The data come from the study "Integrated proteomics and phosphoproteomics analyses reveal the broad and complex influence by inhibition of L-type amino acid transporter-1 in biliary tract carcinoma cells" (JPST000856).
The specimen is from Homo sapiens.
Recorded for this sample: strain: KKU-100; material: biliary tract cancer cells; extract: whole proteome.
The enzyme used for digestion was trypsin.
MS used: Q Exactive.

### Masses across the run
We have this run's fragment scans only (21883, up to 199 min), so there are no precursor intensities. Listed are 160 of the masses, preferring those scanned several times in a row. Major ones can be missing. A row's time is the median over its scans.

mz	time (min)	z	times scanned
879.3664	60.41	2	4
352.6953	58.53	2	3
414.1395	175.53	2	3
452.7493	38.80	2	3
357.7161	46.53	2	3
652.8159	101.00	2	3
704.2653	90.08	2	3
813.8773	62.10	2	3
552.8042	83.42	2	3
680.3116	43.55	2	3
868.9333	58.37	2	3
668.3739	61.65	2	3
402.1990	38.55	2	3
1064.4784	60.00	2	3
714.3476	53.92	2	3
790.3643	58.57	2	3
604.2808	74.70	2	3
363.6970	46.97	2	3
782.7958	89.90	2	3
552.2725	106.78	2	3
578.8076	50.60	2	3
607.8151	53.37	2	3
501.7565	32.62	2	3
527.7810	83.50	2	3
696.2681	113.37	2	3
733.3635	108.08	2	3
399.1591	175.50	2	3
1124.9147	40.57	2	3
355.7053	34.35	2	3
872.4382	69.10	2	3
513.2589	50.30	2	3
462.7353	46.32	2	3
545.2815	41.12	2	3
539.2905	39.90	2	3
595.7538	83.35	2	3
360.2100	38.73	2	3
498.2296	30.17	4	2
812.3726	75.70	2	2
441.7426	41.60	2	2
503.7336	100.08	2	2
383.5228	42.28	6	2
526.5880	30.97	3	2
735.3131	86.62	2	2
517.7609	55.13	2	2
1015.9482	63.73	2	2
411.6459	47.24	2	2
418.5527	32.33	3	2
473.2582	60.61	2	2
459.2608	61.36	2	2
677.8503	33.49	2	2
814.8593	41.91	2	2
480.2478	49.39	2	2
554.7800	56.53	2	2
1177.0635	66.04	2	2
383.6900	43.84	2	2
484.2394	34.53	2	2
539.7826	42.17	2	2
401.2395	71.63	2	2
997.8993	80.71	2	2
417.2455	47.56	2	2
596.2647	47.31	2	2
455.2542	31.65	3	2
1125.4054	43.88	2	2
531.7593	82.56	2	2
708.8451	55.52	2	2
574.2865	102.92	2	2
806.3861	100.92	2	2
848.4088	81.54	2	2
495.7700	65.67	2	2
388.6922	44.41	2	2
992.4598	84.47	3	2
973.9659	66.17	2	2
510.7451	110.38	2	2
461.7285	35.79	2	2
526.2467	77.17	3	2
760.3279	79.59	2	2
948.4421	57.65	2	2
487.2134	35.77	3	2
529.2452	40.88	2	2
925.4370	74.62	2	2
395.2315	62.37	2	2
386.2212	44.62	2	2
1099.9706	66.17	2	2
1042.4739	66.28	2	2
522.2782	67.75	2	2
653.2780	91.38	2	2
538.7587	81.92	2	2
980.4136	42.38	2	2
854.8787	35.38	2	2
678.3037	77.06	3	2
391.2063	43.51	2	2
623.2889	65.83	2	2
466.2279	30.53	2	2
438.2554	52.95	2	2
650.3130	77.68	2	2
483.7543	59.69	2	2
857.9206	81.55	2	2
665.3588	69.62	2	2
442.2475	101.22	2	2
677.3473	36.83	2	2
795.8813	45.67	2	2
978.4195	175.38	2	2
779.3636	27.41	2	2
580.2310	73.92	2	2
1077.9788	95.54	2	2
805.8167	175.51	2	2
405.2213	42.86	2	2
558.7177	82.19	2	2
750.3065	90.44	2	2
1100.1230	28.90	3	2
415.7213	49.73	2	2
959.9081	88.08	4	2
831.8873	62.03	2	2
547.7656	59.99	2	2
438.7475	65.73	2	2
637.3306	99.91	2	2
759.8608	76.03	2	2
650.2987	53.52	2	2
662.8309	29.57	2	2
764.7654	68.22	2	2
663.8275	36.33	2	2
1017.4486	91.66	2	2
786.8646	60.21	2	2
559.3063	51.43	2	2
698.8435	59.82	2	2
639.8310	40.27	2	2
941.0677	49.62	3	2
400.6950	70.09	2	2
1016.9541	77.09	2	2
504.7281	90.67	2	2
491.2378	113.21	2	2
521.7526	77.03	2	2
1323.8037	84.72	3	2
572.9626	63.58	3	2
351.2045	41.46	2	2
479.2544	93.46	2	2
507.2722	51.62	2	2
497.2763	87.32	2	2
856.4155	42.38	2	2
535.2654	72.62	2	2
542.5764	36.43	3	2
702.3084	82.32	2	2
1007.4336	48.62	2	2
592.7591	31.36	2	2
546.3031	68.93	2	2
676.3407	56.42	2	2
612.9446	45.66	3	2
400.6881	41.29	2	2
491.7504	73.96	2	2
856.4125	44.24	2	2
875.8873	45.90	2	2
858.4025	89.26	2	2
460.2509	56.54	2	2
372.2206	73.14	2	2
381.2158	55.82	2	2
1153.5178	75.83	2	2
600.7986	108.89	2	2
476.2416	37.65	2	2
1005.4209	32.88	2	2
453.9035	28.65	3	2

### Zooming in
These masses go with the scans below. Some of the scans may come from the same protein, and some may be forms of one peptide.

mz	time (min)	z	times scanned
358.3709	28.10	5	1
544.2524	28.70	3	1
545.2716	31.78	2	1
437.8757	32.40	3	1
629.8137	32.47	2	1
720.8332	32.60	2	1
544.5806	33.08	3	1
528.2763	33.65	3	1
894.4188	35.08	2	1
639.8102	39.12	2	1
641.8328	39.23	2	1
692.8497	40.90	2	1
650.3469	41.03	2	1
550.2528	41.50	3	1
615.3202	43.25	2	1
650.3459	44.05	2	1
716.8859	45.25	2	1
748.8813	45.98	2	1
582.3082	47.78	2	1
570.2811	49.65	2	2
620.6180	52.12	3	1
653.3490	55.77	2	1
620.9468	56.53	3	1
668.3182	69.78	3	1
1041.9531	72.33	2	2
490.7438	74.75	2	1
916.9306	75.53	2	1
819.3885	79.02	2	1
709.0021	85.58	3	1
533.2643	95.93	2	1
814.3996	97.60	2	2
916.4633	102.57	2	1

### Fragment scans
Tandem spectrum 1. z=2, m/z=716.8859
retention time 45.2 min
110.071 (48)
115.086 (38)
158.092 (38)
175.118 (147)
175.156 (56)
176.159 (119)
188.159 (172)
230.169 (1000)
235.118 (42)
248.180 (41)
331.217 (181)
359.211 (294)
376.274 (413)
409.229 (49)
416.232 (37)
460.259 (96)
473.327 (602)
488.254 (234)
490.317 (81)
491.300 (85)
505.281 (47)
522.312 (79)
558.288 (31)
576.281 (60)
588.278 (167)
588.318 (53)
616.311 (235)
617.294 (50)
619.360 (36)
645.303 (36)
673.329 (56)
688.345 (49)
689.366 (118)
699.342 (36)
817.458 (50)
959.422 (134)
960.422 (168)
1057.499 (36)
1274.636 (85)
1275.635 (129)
Sequence: (+229.16)-EEQTPQN(+0.98)K(+229.16) 0.90; (+229.16)-EEQTPQ(+0.98)NK(+229.16) 0.05
Protein: L-lactate dehydrogenase A chain (LDHA, P00338)
Explained peaks, taking the likeliest candidate: 376.274 y1, 491.300 y2, 619.360 y3, 817.458 y5, 409.229 y5^2, 359.211 b1, 488.254 b2, 616.311 b3, 1057.499 b7, 699.342 b4-H2O, 331.217 a1, 460.259 a2, 588.318 a3, 230.169 intact tag

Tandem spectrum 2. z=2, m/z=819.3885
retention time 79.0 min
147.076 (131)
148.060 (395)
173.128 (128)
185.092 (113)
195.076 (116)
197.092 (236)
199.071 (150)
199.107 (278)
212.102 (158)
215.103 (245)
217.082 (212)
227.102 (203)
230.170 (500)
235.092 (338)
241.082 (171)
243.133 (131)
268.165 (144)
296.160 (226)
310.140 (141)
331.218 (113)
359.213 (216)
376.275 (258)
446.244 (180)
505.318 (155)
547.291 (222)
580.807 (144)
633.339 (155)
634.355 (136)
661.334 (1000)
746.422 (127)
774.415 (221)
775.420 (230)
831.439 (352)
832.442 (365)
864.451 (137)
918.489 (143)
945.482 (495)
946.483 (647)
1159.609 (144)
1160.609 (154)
Sequence: (+229.16)-ESTNLGNLEESSE 0.99
Protein: Rab proteins geranylgeranyltransferase component A 1 (CHM, P24386)
Explained peaks: 148.060 y1, 235.092 y2, 359.213 b1, 446.244 b2, 547.291 b3, 661.334 b4, 774.415 b5, 831.439 b6, 945.482 b7, 217.082 y2-H2O, 331.218 a1, 633.339 a4, 746.422 a5, 230.170 intact tag, 832.442 b6 13C

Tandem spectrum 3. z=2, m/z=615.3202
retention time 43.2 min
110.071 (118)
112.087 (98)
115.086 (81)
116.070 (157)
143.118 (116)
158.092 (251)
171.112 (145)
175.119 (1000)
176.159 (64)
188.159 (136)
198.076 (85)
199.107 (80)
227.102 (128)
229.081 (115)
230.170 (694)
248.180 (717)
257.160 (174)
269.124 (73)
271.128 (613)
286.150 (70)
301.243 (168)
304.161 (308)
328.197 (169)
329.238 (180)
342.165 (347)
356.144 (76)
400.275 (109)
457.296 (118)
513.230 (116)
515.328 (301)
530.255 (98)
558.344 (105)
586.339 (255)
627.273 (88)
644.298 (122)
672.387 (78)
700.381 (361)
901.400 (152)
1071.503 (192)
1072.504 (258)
Sequence: (+229.16)-VAGENPEER 0.99
Protein: NBAS subunit of NRZ tethering complex (NBAS, A2RRP1)
Explained peaks: 175.119 y1, 304.161 y2, 530.255 y4, 644.298 y5, 901.400 y8, 329.238 b1, 400.275 b2, 457.296 b3, 586.339 b4, 700.381 b5, 158.092 y1-NH3, 286.150 y2-H2O, 513.230 y4-NH3, 627.273 y5-NH3, 301.243 a1, 558.344 a4, 672.387 a5, 356.144 internal-PEE, 112.087 immonium R-NH3, 230.170 intact tag

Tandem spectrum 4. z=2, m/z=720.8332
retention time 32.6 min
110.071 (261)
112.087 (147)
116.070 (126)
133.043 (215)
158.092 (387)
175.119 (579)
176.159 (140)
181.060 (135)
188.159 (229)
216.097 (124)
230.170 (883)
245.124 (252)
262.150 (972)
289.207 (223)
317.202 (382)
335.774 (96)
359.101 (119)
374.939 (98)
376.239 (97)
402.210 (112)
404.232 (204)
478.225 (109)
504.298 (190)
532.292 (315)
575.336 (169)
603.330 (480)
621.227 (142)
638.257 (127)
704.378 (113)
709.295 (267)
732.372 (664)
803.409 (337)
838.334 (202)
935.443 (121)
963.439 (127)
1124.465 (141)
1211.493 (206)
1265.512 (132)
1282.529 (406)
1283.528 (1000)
Sequence: (+229.16)-SSQAEAC(+57.02)SESR 0.99
Protein: Denticleless protein homolog (DTL, Q9NZJ0)
Explained peaks: 175.119 y1, 262.150 y2, 478.225 y4, 638.257 y5, 709.295 y6, 838.334 y7, 1124.465 y10, 317.202 b1, 404.232 b2, 532.292 b3, 603.330 b4, 732.372 b5, 803.409 b6, 963.439 b7, 158.092 y1-NH3, 245.124 y2-NH3, 621.227 y5-NH3, 289.207 a1, 376.239 a2, 504.298 a3, 575.336 a4, 704.378 a5, 935.443 a7, 216.097 internal-SQ, 112.087 immonium R-NH3, 133.043 immonium C(cam), 230.170 intact tag

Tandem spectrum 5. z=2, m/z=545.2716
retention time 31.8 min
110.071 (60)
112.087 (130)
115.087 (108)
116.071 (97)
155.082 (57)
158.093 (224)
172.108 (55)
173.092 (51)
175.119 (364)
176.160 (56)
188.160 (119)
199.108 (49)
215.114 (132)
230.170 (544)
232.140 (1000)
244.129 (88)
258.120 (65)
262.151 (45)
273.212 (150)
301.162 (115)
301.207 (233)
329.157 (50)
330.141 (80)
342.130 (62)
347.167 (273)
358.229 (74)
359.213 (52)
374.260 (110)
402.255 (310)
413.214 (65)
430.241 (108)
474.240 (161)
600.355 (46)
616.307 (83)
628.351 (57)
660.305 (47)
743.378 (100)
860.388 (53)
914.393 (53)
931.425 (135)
Sequence: (+229.16)-ATPEDN(+0.98)GR 0.99
Protein: Intercellular adhesion molecule 1 (ICAM1, P05362)
Explained peaks: 175.119 y1, 232.140 y2, 347.167 y3, 301.207 b1, 402.255 b2, 628.351 b4, 743.378 b5, 158.093 y1-NH3, 215.114 y2-NH3, 329.157 y3-H2O, 330.141 y3-NH3, 273.212 a1, 374.260 a2, 600.355 a4, 199.108 internal-TP, 342.130 internal-PED, 112.087 immonium R-NH3, 230.170 intact tag

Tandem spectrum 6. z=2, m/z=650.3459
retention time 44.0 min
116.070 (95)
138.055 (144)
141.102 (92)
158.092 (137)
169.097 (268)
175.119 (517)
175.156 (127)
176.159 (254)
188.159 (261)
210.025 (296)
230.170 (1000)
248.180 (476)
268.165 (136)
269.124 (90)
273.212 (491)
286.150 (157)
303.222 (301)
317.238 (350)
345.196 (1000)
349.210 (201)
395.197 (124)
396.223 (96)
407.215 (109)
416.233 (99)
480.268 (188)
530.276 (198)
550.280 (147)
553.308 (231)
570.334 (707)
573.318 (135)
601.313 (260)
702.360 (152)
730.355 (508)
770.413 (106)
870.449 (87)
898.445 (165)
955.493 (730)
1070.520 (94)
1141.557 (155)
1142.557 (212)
Sequence: (+229.16)-N(+0.98)ANAEPAVQR 0.99
Protein: CD99 antigen (CD99, P14209)
Explained peaks: 175.119 y1, 570.334 y5, 770.413 y7, 955.493 y9, 345.196 b1, 416.233 b2, 530.276 b3, 601.313 b4, 730.355 b5, 898.445 b7, 158.092 y1-NH3, 286.150 y2-NH3, 553.308 y5-NH3, 573.318 a4, 702.360 a5, 870.449 a7, 141.102 internal-PA-CO, 169.097 internal-PA, 268.165 internal-PAV, 396.223 internal-PAVQ, 230.170 intact tag

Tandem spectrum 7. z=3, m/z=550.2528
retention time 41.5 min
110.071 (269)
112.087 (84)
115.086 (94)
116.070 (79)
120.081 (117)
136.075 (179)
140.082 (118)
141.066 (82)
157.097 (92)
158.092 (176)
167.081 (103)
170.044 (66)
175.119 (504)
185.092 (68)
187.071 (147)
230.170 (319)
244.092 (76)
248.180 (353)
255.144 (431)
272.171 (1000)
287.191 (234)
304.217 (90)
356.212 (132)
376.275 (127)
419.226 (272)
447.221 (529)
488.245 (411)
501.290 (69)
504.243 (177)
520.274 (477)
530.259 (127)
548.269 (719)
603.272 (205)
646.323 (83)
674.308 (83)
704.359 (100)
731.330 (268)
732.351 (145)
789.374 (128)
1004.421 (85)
Sequence: (+229.16)-GC(+57.02)TPSGEGADSEPR 0.99
Protein: G-patch domain and KOW motifs-containing protein (GPKOW, Q92917)
Explained peaks: 175.119 y1, 272.171 y2, 488.245 y4, 603.272 y5, 674.308 y6, 731.330 y7, 1004.421 y10, 287.191 b1, 447.221 b2, 548.269 b3, 732.351 b5, 789.374 b6, 158.092 y1-NH3, 255.144 y2-NH3, 530.259 b3-H2O, 419.226 a2, 520.274 a3, 704.359 a5, 157.097 internal-PS-CO, 167.081 internal-PS-H2O, 185.092 internal-PS, 187.071 internal-GE, 244.092 internal-GEG, 112.087 immonium R-NH3, 230.170 intact tag

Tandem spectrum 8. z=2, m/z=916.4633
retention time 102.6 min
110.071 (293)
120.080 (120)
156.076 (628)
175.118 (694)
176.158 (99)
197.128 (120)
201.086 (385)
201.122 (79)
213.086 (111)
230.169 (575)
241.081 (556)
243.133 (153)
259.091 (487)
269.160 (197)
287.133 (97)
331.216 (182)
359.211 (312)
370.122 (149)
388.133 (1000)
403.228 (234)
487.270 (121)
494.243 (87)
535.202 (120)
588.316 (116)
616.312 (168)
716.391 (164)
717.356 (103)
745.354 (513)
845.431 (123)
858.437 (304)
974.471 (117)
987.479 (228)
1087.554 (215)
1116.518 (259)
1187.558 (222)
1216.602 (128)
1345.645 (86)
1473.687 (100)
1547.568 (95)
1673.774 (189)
Sequence: (+229.16)-EQEELEEALEVER 0.99
Protein: CDK-activating kinase assembly factor MAT1 (MNAT1, P51948)
Explained peaks: 175.118 y1, 403.228 y3, 716.391 y6, 845.431 y7, 974.471 y8, 1087.554 y9, 1216.602 y10, 1345.645 y11, 359.211 b1, 487.270 b2, 616.312 b3, 745.354 b4, 858.437 b5, 987.479 b6, 1116.518 b7, 1187.558 b8, 287.133 y2-NH3, 331.216 a1, 588.316 a3, 717.356 a4, 201.086 internal-EA, 241.081 internal-EE-H2O, 243.133 internal-EL, 259.091 internal-EE, 230.169 intact tag

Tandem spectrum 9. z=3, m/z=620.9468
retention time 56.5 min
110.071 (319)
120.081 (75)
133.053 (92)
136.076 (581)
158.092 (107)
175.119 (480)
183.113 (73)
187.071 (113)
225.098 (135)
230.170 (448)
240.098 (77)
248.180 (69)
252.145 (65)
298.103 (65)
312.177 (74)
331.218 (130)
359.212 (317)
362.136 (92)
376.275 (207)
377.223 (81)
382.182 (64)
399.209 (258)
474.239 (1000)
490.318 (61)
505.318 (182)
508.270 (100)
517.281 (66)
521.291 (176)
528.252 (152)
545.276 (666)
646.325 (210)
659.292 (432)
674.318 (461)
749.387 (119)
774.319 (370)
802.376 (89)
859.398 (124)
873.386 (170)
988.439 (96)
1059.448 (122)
Sequence: (+229.16)-EN(+0.98)AEQGEVDMESHR 0.99
Protein: CD99 antigen (CD99, P14209)
Explained peaks: 175.119 y1, 312.177 y2, 399.209 y3, 528.252 y4, 659.292 y5, 774.319 y6, 873.386 y7, 1059.448 y9, 359.212 b1, 474.239 b2, 545.276 b3, 674.318 b4, 802.376 b5, 859.398 b6, 988.439 b7, 158.092 y1-NH3, 382.182 y3-NH3, 331.218 a1, 517.281 a3, 646.325 a4, 187.071 internal-N(+0.98)A, 225.098 internal-SH, 110.071 immonium H, 230.170 intact tag

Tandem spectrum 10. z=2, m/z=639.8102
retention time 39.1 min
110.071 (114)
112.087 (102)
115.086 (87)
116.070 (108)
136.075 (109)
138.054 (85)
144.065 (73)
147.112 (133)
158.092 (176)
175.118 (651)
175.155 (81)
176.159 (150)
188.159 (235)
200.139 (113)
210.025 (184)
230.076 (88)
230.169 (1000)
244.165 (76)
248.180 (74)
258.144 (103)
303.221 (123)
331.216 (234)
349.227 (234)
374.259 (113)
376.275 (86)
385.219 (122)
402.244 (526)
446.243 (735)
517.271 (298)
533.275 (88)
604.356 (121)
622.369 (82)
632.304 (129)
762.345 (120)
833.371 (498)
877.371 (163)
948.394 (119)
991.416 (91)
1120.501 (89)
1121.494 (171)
Sequence: (+229.16)-TN(+0.98)SNDDNIR 0.99
Protein: THO complex subunit 5 (THOC5, Q13769)
Explained peaks: 175.118 y1, 402.244 y3, 517.271 y4, 632.304 y5, 833.371 y7, 948.394 y8, 331.216 b1, 446.243 b2, 533.275 b3, 762.345 b5, 877.371 b6, 991.416 b7, 158.092 y1-NH3, 385.219 y3-NH3, 303.221 a1, 230.076 internal-ND, 112.087 immonium R-NH3, 230.169 intact tag

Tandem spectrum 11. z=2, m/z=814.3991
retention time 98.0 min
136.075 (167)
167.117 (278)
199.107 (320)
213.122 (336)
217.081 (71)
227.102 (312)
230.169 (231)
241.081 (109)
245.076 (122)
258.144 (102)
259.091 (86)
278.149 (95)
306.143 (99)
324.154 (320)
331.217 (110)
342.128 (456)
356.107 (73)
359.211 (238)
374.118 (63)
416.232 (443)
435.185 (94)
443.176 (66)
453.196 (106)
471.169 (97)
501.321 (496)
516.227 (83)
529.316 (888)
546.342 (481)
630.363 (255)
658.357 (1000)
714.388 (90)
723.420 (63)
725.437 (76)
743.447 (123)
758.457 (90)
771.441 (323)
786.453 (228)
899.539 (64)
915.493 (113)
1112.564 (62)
Sequence: none found

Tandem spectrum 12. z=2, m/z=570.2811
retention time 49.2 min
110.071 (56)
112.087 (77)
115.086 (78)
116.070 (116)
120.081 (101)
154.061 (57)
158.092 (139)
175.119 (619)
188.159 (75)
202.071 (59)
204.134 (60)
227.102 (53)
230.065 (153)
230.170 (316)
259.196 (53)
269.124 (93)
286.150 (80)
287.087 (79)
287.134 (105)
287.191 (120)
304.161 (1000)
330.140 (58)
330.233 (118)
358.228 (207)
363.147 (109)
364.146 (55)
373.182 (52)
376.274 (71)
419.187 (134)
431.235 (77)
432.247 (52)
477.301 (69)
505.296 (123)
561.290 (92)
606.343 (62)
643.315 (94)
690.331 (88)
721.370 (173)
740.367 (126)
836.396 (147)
Sequence: (+229.16)-GAFTDN(+0.98)ER 0.99
Protein: Presequence protease, mitochondrial (PITRM1, Q5JRX3)
Explained peaks: 175.119 y1, 304.161 y2, 419.187 y3, 287.191 b1, 358.228 b2, 505.296 b3, 606.343 b4, 721.370 b5, 836.396 b6, 158.092 y1-NH3, 286.150 y2-H2O, 287.134 y2-NH3, 259.196 a1, 330.233 a2, 477.301 a3, 112.087 immonium R-NH3, 120.081 immonium F, 230.170 intact tag

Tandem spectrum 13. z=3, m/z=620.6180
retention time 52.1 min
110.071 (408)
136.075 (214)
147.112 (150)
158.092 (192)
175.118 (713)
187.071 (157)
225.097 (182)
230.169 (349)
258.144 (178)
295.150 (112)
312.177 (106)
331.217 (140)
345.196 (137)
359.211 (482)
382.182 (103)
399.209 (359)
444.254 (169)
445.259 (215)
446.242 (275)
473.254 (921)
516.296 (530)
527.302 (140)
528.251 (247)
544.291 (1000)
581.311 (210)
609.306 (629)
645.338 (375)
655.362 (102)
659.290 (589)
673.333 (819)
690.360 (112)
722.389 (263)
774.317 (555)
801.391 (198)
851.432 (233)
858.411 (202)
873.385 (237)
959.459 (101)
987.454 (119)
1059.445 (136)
Compared with scan 9, the neutral mass is about 0.99 Da lighter. The peaks in common include that scan's y1, y2, y3, y4, y5, y6, y7 and y9. Shifted by that mass: that scan's b2 to 473.254, b3 to 544.291, b4 to 673.333, b5 to 801.391, b6 to 858.411.
Sequence: (+229.16)-ENAEQGEVDMESHR 0.99
Protein: CD99 antigen (CD99, P14209)
Explained peaks: 175.118 y1, 312.177 y2, 399.209 y3, 528.251 y4, 659.290 y5, 774.317 y6, 873.385 y7, 1059.445 y9, 359.211 b1, 473.254 b2, 544.291 b3, 673.333 b4, 801.391 b5, 858.411 b6, 987.454 b7, 158.092 y1-NH3, 295.150 y2-NH3, 382.182 y3-NH3, 331.217 a1, 445.259 a2, 516.296 a3, 645.338 a4, 959.459 a7, 187.071 internal-GE, 225.097 internal-SH, 110.071 immonium H, 230.169 intact tag

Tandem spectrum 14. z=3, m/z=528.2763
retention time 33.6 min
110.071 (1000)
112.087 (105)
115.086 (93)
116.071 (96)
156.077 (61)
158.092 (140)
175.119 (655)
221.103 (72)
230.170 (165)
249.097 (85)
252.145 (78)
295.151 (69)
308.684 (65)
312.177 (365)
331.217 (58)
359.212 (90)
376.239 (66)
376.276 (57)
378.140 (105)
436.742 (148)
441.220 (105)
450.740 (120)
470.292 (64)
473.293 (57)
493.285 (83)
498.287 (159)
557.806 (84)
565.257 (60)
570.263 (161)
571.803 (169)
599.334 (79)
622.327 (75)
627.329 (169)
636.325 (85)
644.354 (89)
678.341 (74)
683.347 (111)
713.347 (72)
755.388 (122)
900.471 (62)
Sequence: (+229.16)-EREQQIEEHR 0.99
Protein: Drebrin (DBN1, Q16643)
Explained peaks: 175.119 y1, 312.177 y2, 441.220 y3, 570.263 y4, 683.347 y5, 359.212 b1, 644.354 b3, 900.471 b5, 450.740 b5^2, 571.803 b7^2, 636.325 b8^2, 158.092 y1-NH3, 295.151 y2-NH3, 498.287 b2-NH3, 627.329 b3-NH3, 755.388 b4-NH3, 331.217 a1, 110.071 immonium H, 112.087 immonium R-NH3, 230.170 intact tag

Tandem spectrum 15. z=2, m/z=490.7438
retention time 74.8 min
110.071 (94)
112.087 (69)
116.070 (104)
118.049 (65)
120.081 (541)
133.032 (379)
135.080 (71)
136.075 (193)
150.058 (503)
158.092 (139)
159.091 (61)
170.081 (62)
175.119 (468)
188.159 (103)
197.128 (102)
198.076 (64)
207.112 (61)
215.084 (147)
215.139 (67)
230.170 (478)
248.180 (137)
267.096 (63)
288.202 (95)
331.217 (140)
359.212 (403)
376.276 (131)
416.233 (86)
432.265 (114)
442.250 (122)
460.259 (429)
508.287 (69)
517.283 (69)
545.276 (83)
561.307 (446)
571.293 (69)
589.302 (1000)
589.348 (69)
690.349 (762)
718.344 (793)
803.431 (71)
Sequence: no peptide assigned

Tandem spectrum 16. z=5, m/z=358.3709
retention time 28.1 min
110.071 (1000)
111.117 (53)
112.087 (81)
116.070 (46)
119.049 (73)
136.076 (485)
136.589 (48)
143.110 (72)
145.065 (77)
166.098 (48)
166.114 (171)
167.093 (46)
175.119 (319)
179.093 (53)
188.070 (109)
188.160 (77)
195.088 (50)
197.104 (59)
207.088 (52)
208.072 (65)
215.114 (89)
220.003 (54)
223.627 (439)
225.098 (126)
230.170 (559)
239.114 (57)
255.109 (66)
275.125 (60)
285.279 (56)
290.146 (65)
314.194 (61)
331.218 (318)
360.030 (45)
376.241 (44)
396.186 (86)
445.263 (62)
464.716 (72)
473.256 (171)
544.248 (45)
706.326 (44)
Sequence: (+229.16)-ENYSHHTQ(+0.98)DDRR 0.95
Protein: TATA-binding protein-associated factor 2N (TAF15, Q92804)
Explained peaks: 175.119 y1, 331.218 y2, 166.114 y2^2, 223.627 y3^2, 396.186 y6^2, 464.716 y7^2, 473.256 b2, 314.194 y2-NH3, 215.114 y3-NH3^2, 544.248 y4-NH3, 706.326 b4-NH3, 445.263 a2, 197.104 internal-SH-CO, 207.088 internal-SH-H2O, 225.098 internal-SH, 239.114 internal-HT, 275.125 internal-HH, 110.071 immonium H, 112.087 immonium R-NH3, 136.076 immonium Y, 230.170 intact tag

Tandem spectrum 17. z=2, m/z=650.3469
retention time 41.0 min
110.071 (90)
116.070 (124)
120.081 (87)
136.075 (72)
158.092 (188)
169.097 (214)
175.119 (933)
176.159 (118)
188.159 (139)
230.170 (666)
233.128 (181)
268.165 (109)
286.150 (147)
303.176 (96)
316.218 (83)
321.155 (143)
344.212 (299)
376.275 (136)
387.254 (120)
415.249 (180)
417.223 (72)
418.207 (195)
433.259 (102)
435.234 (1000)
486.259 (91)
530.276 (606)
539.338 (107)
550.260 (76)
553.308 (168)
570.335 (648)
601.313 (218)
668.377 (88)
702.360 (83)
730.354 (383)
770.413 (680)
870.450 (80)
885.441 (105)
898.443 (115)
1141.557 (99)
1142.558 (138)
Same precursor as scan 6, but 3 min earlier. A modification may sit on another residue here, which would move the fragments between the two sites. Recurring here: scan 6's b3, b4, b5, b7, y1, y5 and y7.
Sequence: (+229.16)-NAN(+0.98)AEPAVQR 0.99
Protein: CD99 antigen (CD99, P14209)
Explained peaks: 175.119 y1, 303.176 y2, 570.335 y5, 770.413 y7, 885.441 y8, 344.212 b1, 415.249 b2, 530.276 b3, 601.313 b4, 730.354 b5, 898.443 b7, 158.092 y1-NH3, 286.150 y2-NH3, 553.308 y5-NH3, 316.218 a1, 387.254 a2, 702.360 a5, 870.450 a7, 169.097 internal-PA, 268.165 internal-PAV, 230.170 intact tag

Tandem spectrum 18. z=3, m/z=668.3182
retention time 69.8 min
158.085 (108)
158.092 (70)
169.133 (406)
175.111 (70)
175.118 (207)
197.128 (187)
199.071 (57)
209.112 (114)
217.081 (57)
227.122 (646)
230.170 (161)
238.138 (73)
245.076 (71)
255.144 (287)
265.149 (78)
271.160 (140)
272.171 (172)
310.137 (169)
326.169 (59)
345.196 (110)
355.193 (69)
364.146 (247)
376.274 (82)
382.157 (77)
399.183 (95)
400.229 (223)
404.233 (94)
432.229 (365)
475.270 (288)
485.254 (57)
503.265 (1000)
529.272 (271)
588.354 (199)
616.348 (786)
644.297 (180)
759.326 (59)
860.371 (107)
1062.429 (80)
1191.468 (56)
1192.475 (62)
Sequence: (+229.16)-DSAIPVESDTDDEGAPR 0.99
Protein: 60S ribosomal export protein NMD3 (NMD3, Q96D46)
Explained peaks: 175.118 y1, 272.171 y2, 400.229 y4, 529.272 y5, 644.297 y6, 759.326 y7, 860.371 y8, 1062.429 y10, 1191.468 y11, 345.196 b1, 432.229 b2, 503.265 b3, 616.348 b4, 158.092 y1-NH3, 255.144 y2-NH3, 485.254 b3-H2O, 404.233 a2, 475.270 a3, 588.354 a4, 169.133 internal-PV-CO, 197.128 internal-PV, 199.071 internal-ES-H2O, 217.081 internal-ES, 245.076 internal-DE, 326.169 internal-PVE, 230.170 intact tag, 1192.475 y11 13C

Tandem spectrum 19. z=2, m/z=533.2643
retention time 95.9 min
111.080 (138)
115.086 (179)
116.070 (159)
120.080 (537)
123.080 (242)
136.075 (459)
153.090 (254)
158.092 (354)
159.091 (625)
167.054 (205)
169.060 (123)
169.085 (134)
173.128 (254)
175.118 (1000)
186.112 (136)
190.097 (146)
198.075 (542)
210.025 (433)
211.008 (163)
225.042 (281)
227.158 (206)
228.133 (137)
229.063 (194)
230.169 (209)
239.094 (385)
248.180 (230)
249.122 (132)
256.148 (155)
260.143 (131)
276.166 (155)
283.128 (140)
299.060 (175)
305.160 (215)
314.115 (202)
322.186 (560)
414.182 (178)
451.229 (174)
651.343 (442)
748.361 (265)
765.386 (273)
Sequence: no confident match

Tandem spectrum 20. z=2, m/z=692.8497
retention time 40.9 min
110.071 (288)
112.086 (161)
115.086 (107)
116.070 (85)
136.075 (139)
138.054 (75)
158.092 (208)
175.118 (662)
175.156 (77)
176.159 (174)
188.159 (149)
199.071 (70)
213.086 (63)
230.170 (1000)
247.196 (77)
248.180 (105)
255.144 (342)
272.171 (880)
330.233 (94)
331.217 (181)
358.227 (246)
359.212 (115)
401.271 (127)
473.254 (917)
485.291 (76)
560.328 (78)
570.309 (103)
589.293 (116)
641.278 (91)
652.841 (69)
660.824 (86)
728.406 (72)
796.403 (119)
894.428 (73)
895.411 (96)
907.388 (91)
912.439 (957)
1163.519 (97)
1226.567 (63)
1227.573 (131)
Sequence: (+229.16)-QDPPETSEPR 0.99
Protein: Laminin subunit alpha-4 (LAMA4, Q16363)
Explained peaks: 175.118 y1, 272.171 y2, 589.293 y5, 912.439 y8, 358.227 b1, 473.254 b2, 570.309 b3, 796.403 b5, 158.092 y1-NH3, 255.144 y2-NH3, 894.428 y8-H2O, 895.411 y8-NH3, 330.233 a1, 213.086 internal-DP, 641.278 internal-PPETSE, 112.086 immonium R-NH3, 230.170 intact tag

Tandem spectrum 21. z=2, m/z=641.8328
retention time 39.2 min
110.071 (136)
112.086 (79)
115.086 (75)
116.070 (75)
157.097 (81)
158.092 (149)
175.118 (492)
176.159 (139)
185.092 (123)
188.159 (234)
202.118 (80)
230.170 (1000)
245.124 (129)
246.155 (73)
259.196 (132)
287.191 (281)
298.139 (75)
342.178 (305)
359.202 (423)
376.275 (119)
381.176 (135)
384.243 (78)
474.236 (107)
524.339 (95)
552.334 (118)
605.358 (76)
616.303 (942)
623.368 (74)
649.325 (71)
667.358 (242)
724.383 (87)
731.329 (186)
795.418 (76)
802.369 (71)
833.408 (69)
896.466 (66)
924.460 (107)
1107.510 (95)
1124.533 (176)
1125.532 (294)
Sequence: (+229.16)-GPPAN(+0.98)GAEPSR 0.99
Protein: Serine/threonine-protein kinase A-Raf (ARAF, P10398)
Explained peaks: 175.118 y1, 359.202 y3, 616.303 y6, 731.329 y7, 802.369 y8, 287.191 b1, 384.243 b2, 552.334 b4, 667.358 b5, 724.383 b6, 795.418 b7, 924.460 b8, 158.092 y1-NH3, 245.124 y2-NH3, 342.178 y3-NH3, 259.196 a1, 524.339 a4, 896.466 a8, 157.097 internal-PS-CO, 185.092 internal-PS, 298.139 internal-AEP, 381.176 internal-PPAN(+0.98), 112.086 immonium R-NH3, 230.170 intact tag

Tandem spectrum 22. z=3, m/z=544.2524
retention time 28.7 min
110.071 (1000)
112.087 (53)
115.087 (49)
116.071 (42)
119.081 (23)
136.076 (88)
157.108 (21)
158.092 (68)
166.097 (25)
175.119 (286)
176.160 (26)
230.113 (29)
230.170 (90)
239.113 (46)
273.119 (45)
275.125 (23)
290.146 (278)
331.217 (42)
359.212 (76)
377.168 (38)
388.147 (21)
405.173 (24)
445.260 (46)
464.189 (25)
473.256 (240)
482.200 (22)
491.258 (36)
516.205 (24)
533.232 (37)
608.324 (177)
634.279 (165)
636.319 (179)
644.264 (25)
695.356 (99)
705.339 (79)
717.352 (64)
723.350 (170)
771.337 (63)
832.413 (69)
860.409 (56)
Sequence: (+229.16)-ENYSHHTQDDR 0.99
Protein: TATA-binding protein-associated factor 2N (TAF15, Q92804)
Explained peaks: 175.119 y1, 290.146 y2, 405.173 y3, 533.232 y4, 634.279 y5, 771.337 y6, 359.212 b1, 473.256 b2, 636.319 b3, 723.350 b4, 860.409 b5, 157.108 y1-H2O, 158.092 y1-NH3, 273.119 y2-NH3, 388.147 y3-NH3, 516.205 y4-NH3, 377.168 y6-H2O^2, 705.339 b4-H2O, 331.217 a1, 445.260 a2, 608.324 a3, 695.356 a4, 832.413 a5, 230.113 internal-TQ, 239.113 internal-HT, 275.125 internal-HH, 482.200 internal-HTQD, 110.071 immonium H, 112.087 immonium R-NH3, 136.076 immonium Y, 230.170 intact tag

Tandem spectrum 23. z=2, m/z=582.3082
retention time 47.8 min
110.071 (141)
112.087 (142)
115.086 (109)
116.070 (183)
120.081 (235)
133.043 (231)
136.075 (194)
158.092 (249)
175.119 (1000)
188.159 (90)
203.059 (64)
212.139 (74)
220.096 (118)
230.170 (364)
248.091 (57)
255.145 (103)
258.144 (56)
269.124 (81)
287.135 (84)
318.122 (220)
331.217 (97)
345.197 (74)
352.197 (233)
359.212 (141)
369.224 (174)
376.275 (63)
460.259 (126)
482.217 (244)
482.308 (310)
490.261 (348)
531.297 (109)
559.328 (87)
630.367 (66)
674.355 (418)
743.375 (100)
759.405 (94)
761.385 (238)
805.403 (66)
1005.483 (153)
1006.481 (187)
Sequence: (+229.16)-ETVDSVER 0.99
Protein: Laminin subunit beta-1 (LAMB1, P07942)
Explained peaks: 175.119 y1, 490.261 y4, 805.403 y7, 359.212 b1, 460.259 b2, 559.328 b3, 674.355 b4, 761.385 b5, 158.092 y1-NH3, 287.135 y2-NH3, 743.375 b5-H2O, 331.217 a1, 112.087 immonium R-NH3, 230.170 intact tag

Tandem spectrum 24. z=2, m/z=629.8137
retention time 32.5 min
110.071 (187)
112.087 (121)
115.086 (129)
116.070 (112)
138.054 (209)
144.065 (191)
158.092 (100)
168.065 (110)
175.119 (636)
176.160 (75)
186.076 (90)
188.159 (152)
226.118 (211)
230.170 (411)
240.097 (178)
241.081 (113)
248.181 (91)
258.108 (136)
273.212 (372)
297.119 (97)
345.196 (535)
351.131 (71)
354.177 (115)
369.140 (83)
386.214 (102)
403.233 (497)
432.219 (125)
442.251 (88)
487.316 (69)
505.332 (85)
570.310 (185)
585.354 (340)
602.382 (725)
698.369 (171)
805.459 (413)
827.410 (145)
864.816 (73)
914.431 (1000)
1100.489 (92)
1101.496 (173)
Sequence: (+229.16)-DPQQEQER 0.99
Protein: Tether containing UBX domain for GLUT4 (ASPSCR1, Q9BZE9)
Explained peaks: 175.119 y1, 432.219 y3, 914.431 y7, 345.196 b1, 442.251 b2, 570.310 b3, 698.369 b4, 827.410 b5, 158.092 y1-NH3, 354.177 internal-PQQ, 112.087 immonium R-NH3, 230.170 intact tag

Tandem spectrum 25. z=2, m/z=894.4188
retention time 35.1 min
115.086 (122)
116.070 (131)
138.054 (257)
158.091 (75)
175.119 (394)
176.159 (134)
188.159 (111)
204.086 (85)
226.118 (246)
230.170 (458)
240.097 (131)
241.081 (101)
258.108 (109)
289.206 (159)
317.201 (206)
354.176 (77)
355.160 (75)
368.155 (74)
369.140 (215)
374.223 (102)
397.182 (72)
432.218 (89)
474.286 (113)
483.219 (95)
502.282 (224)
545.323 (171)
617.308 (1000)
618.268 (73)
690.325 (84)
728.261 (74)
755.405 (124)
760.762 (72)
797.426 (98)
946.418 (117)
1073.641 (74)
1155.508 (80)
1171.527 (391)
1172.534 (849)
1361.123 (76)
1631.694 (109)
Sequence: (+229.16)-SGQDPQQEQEQER 0.99
Protein: Tether containing UBX domain for GLUT4 (ASPSCR1, Q9BZE9)
Explained peaks: 175.119 y1, 432.218 y3, 946.418 y7, 1171.527 y9, 317.201 b1, 374.223 b2, 502.282 b3, 617.308 b4, 158.091 y1-NH3, 289.206 a1, 474.286 a3, 354.176 internal-PQQ, 483.219 internal-PQQE, 230.170 intact tag

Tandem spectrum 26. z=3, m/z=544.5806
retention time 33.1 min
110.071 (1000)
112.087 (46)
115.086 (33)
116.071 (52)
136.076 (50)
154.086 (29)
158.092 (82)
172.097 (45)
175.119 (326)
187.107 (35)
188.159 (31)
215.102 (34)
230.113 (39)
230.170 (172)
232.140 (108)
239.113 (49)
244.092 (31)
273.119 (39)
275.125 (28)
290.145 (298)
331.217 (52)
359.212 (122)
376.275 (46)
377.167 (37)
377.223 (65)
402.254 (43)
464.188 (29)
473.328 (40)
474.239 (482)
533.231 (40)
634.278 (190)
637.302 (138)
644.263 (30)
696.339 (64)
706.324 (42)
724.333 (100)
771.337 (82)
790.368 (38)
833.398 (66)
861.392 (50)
Relative to scan 22, the neutral mass is about 0.98 Da heavier. The peaks in common include that scan's b1, y1, y2, y4, y5 and y6. Moved by the same mass: scan 22's b2 to 474.239, b3 to 637.302, b4 to 724.333, b5 to 861.392.
Sequence: (+229.16)-EN(+0.98)YSHHTQDDR 0.99
Protein: TATA-binding protein-associated factor 2N (TAF15, Q92804)
Explained peaks: 175.119 y1, 290.145 y2, 533.231 y4, 634.278 y5, 771.337 y6, 359.212 b1, 474.239 b2, 637.302 b3, 724.333 b4, 861.392 b5, 158.092 y1-NH3, 273.119 y2-NH3, 377.167 y6-H2O^2, 706.324 b4-H2O, 331.217 a1, 696.339 a4, 833.398 a5, 230.113 internal-TQ, 239.113 internal-HT, 244.092 internal-QD, 275.125 internal-HH, 110.071 immonium H, 112.087 immonium R-NH3, 136.076 immonium Y, 230.170 intact tag

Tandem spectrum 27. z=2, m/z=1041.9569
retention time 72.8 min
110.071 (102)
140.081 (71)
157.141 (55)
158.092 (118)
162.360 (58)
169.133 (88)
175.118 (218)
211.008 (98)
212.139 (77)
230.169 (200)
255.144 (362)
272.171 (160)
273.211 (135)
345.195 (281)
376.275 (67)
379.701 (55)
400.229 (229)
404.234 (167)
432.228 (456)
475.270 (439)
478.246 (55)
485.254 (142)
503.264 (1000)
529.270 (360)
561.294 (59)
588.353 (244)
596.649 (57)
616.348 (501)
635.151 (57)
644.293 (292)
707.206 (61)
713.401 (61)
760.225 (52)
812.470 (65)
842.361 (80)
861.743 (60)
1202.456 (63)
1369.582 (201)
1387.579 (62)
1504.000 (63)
Against scan 18, this peptide measures about 79.97 Da heavier. The peaks in common include that scan's b2, b3, b4, y1, y2, y4, y5 and y6.
Sequence: (+229.16)-DSAIPVESDT(+79.97)DDEGAPR 0.70; (+229.16)-DSAIPVES(+79.97)DTDDEGAPR 0.25
Protein: 60S ribosomal export protein NMD3 (NMD3, Q96D46)
Explained peaks, taking the likeliest candidate: 175.118 y1, 272.171 y2, 400.229 y4, 529.270 y5, 644.293 y6, 345.195 b1, 432.228 b2, 503.264 b3, 616.348 b4, 713.401 b5, 812.470 b6, 158.092 y1-NH3, 255.144 y2-NH3, 842.361 y8-H3PO4, 1369.582 y13-H3PO4, 485.254 b3-H2O, 404.234 a2, 475.270 a3, 588.353 a4, 230.169 intact tag

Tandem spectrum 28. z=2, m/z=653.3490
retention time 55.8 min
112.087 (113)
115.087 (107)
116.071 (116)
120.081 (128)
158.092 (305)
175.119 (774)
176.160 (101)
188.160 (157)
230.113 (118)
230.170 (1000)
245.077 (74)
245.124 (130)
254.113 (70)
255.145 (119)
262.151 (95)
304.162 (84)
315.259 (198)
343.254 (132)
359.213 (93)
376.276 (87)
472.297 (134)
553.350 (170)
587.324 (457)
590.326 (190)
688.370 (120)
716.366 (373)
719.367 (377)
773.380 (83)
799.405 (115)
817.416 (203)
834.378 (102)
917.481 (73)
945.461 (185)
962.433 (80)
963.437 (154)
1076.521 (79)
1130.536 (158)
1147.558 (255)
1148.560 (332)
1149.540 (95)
Sequence: (+229.16)-IEDETQVSR 0.99
Protein: Mediator of RNA polymerase II transcription subunit 22 (MED22, Q15528)
Explained peaks: 175.119 y1, 262.151 y2, 590.326 y5, 719.367 y6, 963.437 y8, 343.254 b1, 472.297 b2, 587.324 b3, 716.366 b4, 817.416 b5, 158.092 y1-NH3, 245.124 y2-NH3, 799.405 b5-H2O, 315.259 a1, 688.370 a4, 230.113 internal-TQ, 245.077 internal-ED, 112.087 immonium R-NH3, 230.170 intact tag

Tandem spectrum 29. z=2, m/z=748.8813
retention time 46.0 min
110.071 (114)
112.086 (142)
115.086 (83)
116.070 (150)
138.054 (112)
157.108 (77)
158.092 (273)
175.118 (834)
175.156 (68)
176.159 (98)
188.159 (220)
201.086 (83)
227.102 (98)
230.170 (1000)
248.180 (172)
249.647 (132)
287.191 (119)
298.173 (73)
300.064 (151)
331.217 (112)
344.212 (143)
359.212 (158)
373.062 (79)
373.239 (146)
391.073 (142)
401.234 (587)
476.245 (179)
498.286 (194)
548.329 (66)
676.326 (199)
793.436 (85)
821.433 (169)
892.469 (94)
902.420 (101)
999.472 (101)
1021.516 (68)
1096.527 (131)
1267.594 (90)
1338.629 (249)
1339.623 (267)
Sequence: (+229.16)-GGGPPPEAETAER 0.99
Protein: Interferon regulatory factor 7 (IRF7, Q92985)
Explained peaks: 175.118 y1, 476.245 y4, 676.326 y6, 902.420 y8, 999.472 y9, 1096.527 y10, 287.191 b1, 344.212 b2, 401.234 b3, 498.286 b4, 821.433 b7, 892.469 b8, 1021.516 b9, 157.108 y1-H2O, 158.092 y1-NH3, 373.239 a3, 793.436 a7, 201.086 internal-EA, 227.102 internal-PE, 112.086 immonium R-NH3, 230.170 intact tag

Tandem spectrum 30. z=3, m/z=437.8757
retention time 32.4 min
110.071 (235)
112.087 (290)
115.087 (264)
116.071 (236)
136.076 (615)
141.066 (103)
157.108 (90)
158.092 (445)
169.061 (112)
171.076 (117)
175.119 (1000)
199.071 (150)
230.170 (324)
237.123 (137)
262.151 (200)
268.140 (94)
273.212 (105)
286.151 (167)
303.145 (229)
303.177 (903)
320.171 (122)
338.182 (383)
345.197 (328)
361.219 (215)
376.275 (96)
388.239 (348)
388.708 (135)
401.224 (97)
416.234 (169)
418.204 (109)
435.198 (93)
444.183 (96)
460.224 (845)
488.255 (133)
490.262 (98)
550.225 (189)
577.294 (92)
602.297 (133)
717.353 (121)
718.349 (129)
Sequence: (+229.16)-N(+0.98)DYRN(+0.98)DQR 0.98
Protein: TATA-binding protein-associated factor 2N (TAF15, Q92804)
Explained peaks: 175.119 y1, 303.177 y2, 418.204 y3, 345.197 b1, 460.224 b2, 157.108 y1-H2O, 158.092 y1-NH3, 286.151 y2-NH3, 320.171 internal-YR, 435.198 internal-DYR, 550.225 internal-DYRN(+0.98), 112.087 immonium R-NH3, 136.076 immonium Y, 230.170 intact tag

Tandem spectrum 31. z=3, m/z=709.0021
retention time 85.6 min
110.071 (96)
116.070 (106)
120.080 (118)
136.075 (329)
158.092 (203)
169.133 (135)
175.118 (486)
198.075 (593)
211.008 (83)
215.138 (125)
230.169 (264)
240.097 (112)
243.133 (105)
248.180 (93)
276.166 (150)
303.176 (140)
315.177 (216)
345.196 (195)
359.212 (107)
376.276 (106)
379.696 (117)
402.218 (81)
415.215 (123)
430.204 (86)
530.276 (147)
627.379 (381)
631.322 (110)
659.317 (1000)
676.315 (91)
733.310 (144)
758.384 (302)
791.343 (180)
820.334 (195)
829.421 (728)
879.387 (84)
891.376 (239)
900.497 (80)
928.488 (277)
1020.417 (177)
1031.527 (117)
Sequence: (+229.16)-N(+0.98)GQEVAVLEASSSEDM(+15.99)GR 0.90
Protein: Actin filament-associated protein 1 (AFAP1, Q8N556)
Explained peaks: 175.118 y1, 345.196 b1, 402.218 b2, 530.276 b3, 659.317 b4, 758.384 b5, 829.421 b6, 928.488 b7, 158.092 y1-NH3, 315.177 y3-CH4SO, 430.204 y4-CH4SO, 733.310 y7-CH4SO, 820.334 y8-CH4SO, 891.376 y9-CH4SO, 1020.417 y10-CH4SO, 631.322 a4, 900.497 a7, 215.138 internal-LE-CO, 243.133 internal-LE, 230.169 intact tag

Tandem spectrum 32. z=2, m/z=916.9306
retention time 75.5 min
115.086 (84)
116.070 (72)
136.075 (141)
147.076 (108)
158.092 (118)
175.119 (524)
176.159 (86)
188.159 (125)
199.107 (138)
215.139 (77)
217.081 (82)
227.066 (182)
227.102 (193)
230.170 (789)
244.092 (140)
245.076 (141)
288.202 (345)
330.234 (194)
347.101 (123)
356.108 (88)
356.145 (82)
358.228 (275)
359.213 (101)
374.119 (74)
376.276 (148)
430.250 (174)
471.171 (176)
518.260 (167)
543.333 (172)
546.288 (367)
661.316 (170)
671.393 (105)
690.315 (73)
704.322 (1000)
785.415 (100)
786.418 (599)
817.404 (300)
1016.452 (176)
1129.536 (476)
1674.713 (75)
Sequence: (+229.16)-QC(+57.02)ADLPEEDEELR 0.99
Protein: Vacuolar protein sorting-associated protein 18 homolog (VPS18, Q9P253)
Explained peaks: 175.119 y1, 288.202 y2, 546.288 y4, 661.316 y5, 1016.452 y8, 1129.536 y9, 358.228 b1, 518.260 b2, 704.322 b4, 817.404 b5, 158.092 y1-NH3, 330.234 a1, 199.107 internal-PE-CO, 217.081 internal-ED-CO, 227.066 internal-ED-H2O, 227.102 internal-PE, 245.076 internal-ED, 347.101 internal-C(+57.02)AD, 356.108 internal-EED-H2O, 356.145 internal-PEE, 374.119 internal-EED, 471.171 internal-PEED, 230.170 intact tag

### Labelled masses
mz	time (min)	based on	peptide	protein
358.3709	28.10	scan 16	(+229.16)-ENYSHHTQ(+0.98)DDRR	TAF15
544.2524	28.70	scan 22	(+229.16)-ENYSHHTQDDR	TAF15
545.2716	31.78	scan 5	(+229.16)-ATPEDN(+0.98)GR	ICAM1
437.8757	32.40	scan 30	(+229.16)-N(+0.98)DYRN(+0.98)DQR	TAF15
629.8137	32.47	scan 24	(+229.16)-DPQQEQER	ASPSCR1
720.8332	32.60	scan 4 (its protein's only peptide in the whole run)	(+229.16)-SSQAEAC(+57.02)SESR	DTL (rests on one peptide)
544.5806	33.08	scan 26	(+229.16)-EN(+0.98)YSHHTQDDR	TAF15
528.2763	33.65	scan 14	(+229.16)-EREQQIEEHR	DBN1
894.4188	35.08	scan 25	(+229.16)-SGQDPQQEQEQER	ASPSCR1
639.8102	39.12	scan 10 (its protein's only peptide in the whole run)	(+229.16)-TN(+0.98)SNDDNIR	THOC5 (rests on one peptide)
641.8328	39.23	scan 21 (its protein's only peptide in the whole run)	(+229.16)-GPPAN(+0.98)GAEPSR	ARAF (rests on one peptide)
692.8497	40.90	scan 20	(+229.16)-QDPPETSEPR	LAMA4
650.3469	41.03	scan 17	(+229.16)-NAN(+0.98)AEPAVQR	CD99
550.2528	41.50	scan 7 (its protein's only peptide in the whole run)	(+229.16)-GC(+57.02)TPSGEGADSEPR	GPKOW (rests on one peptide)
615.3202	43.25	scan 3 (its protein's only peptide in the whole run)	(+229.16)-VAGENPEER	NBAS (rests on one peptide)
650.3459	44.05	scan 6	(+229.16)-N(+0.98)ANAEPAVQR	CD99
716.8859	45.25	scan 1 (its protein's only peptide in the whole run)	(+229.16)-EEQTPQN(+0.98)K(+229.16) (site uncertain)	LDHA (rests on one peptide)
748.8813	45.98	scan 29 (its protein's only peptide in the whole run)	(+229.16)-GGGPPPEAETAER	IRF7 (rests on one peptide)
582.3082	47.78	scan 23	(+229.16)-ETVDSVER	LAMB1
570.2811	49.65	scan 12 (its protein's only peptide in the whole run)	(+229.16)-GAFTDN(+0.98)ER	PITRM1 (rests on one peptide)
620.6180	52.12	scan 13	(+229.16)-ENAEQGEVDMESHR	CD99
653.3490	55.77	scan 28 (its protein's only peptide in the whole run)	(+229.16)-IEDETQVSR	MED22 (rests on one peptide)
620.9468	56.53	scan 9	(+229.16)-EN(+0.98)AEQGEVDMESHR	CD99
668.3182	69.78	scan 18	(+229.16)-DSAIPVESDTDDEGAPR	NMD3
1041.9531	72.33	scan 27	(+229.16)-DSAIPVESDT(+79.97)DDEGAPR (site uncertain)	NMD3
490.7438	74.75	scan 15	unknown	-
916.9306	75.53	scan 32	(+229.16)-QC(+57.02)ADLPEEDEELR	VPS18
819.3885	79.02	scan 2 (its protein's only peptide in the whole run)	(+229.16)-ESTNLGNLEESSE	CHM (rests on one peptide)
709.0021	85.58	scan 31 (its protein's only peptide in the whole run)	(+229.16)-N(+0.98)GQEVAVLEASSSEDM(+15.99)GR	AFAP1 (rests on one peptide)
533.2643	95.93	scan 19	unknown	-
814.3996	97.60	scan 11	unknown	-
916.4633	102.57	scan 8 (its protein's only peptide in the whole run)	(+229.16)-EQEELEEALEVER	MNAT1 (rests on one peptide)

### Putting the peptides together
- Scans 6, 9, 13 and 17: 2 peptides of CD99 antigen (CD99, P14209). These scans cover residues 157-180 of its 185 residues.
- Scans 16, 22, 26 and 30: 3 peptides of TATA-binding protein-associated factor 2N (TAF15, Q92804). These scans cover residues 154-165 and 581-588 of its 592 residues.
- Scans 24 and 25: 2 peptides of Tether containing UBX domain for GLUT4 (ASPSCR1, Q9BZE9). These scans cover residues 287-299 and 302-309 of its 553 residues.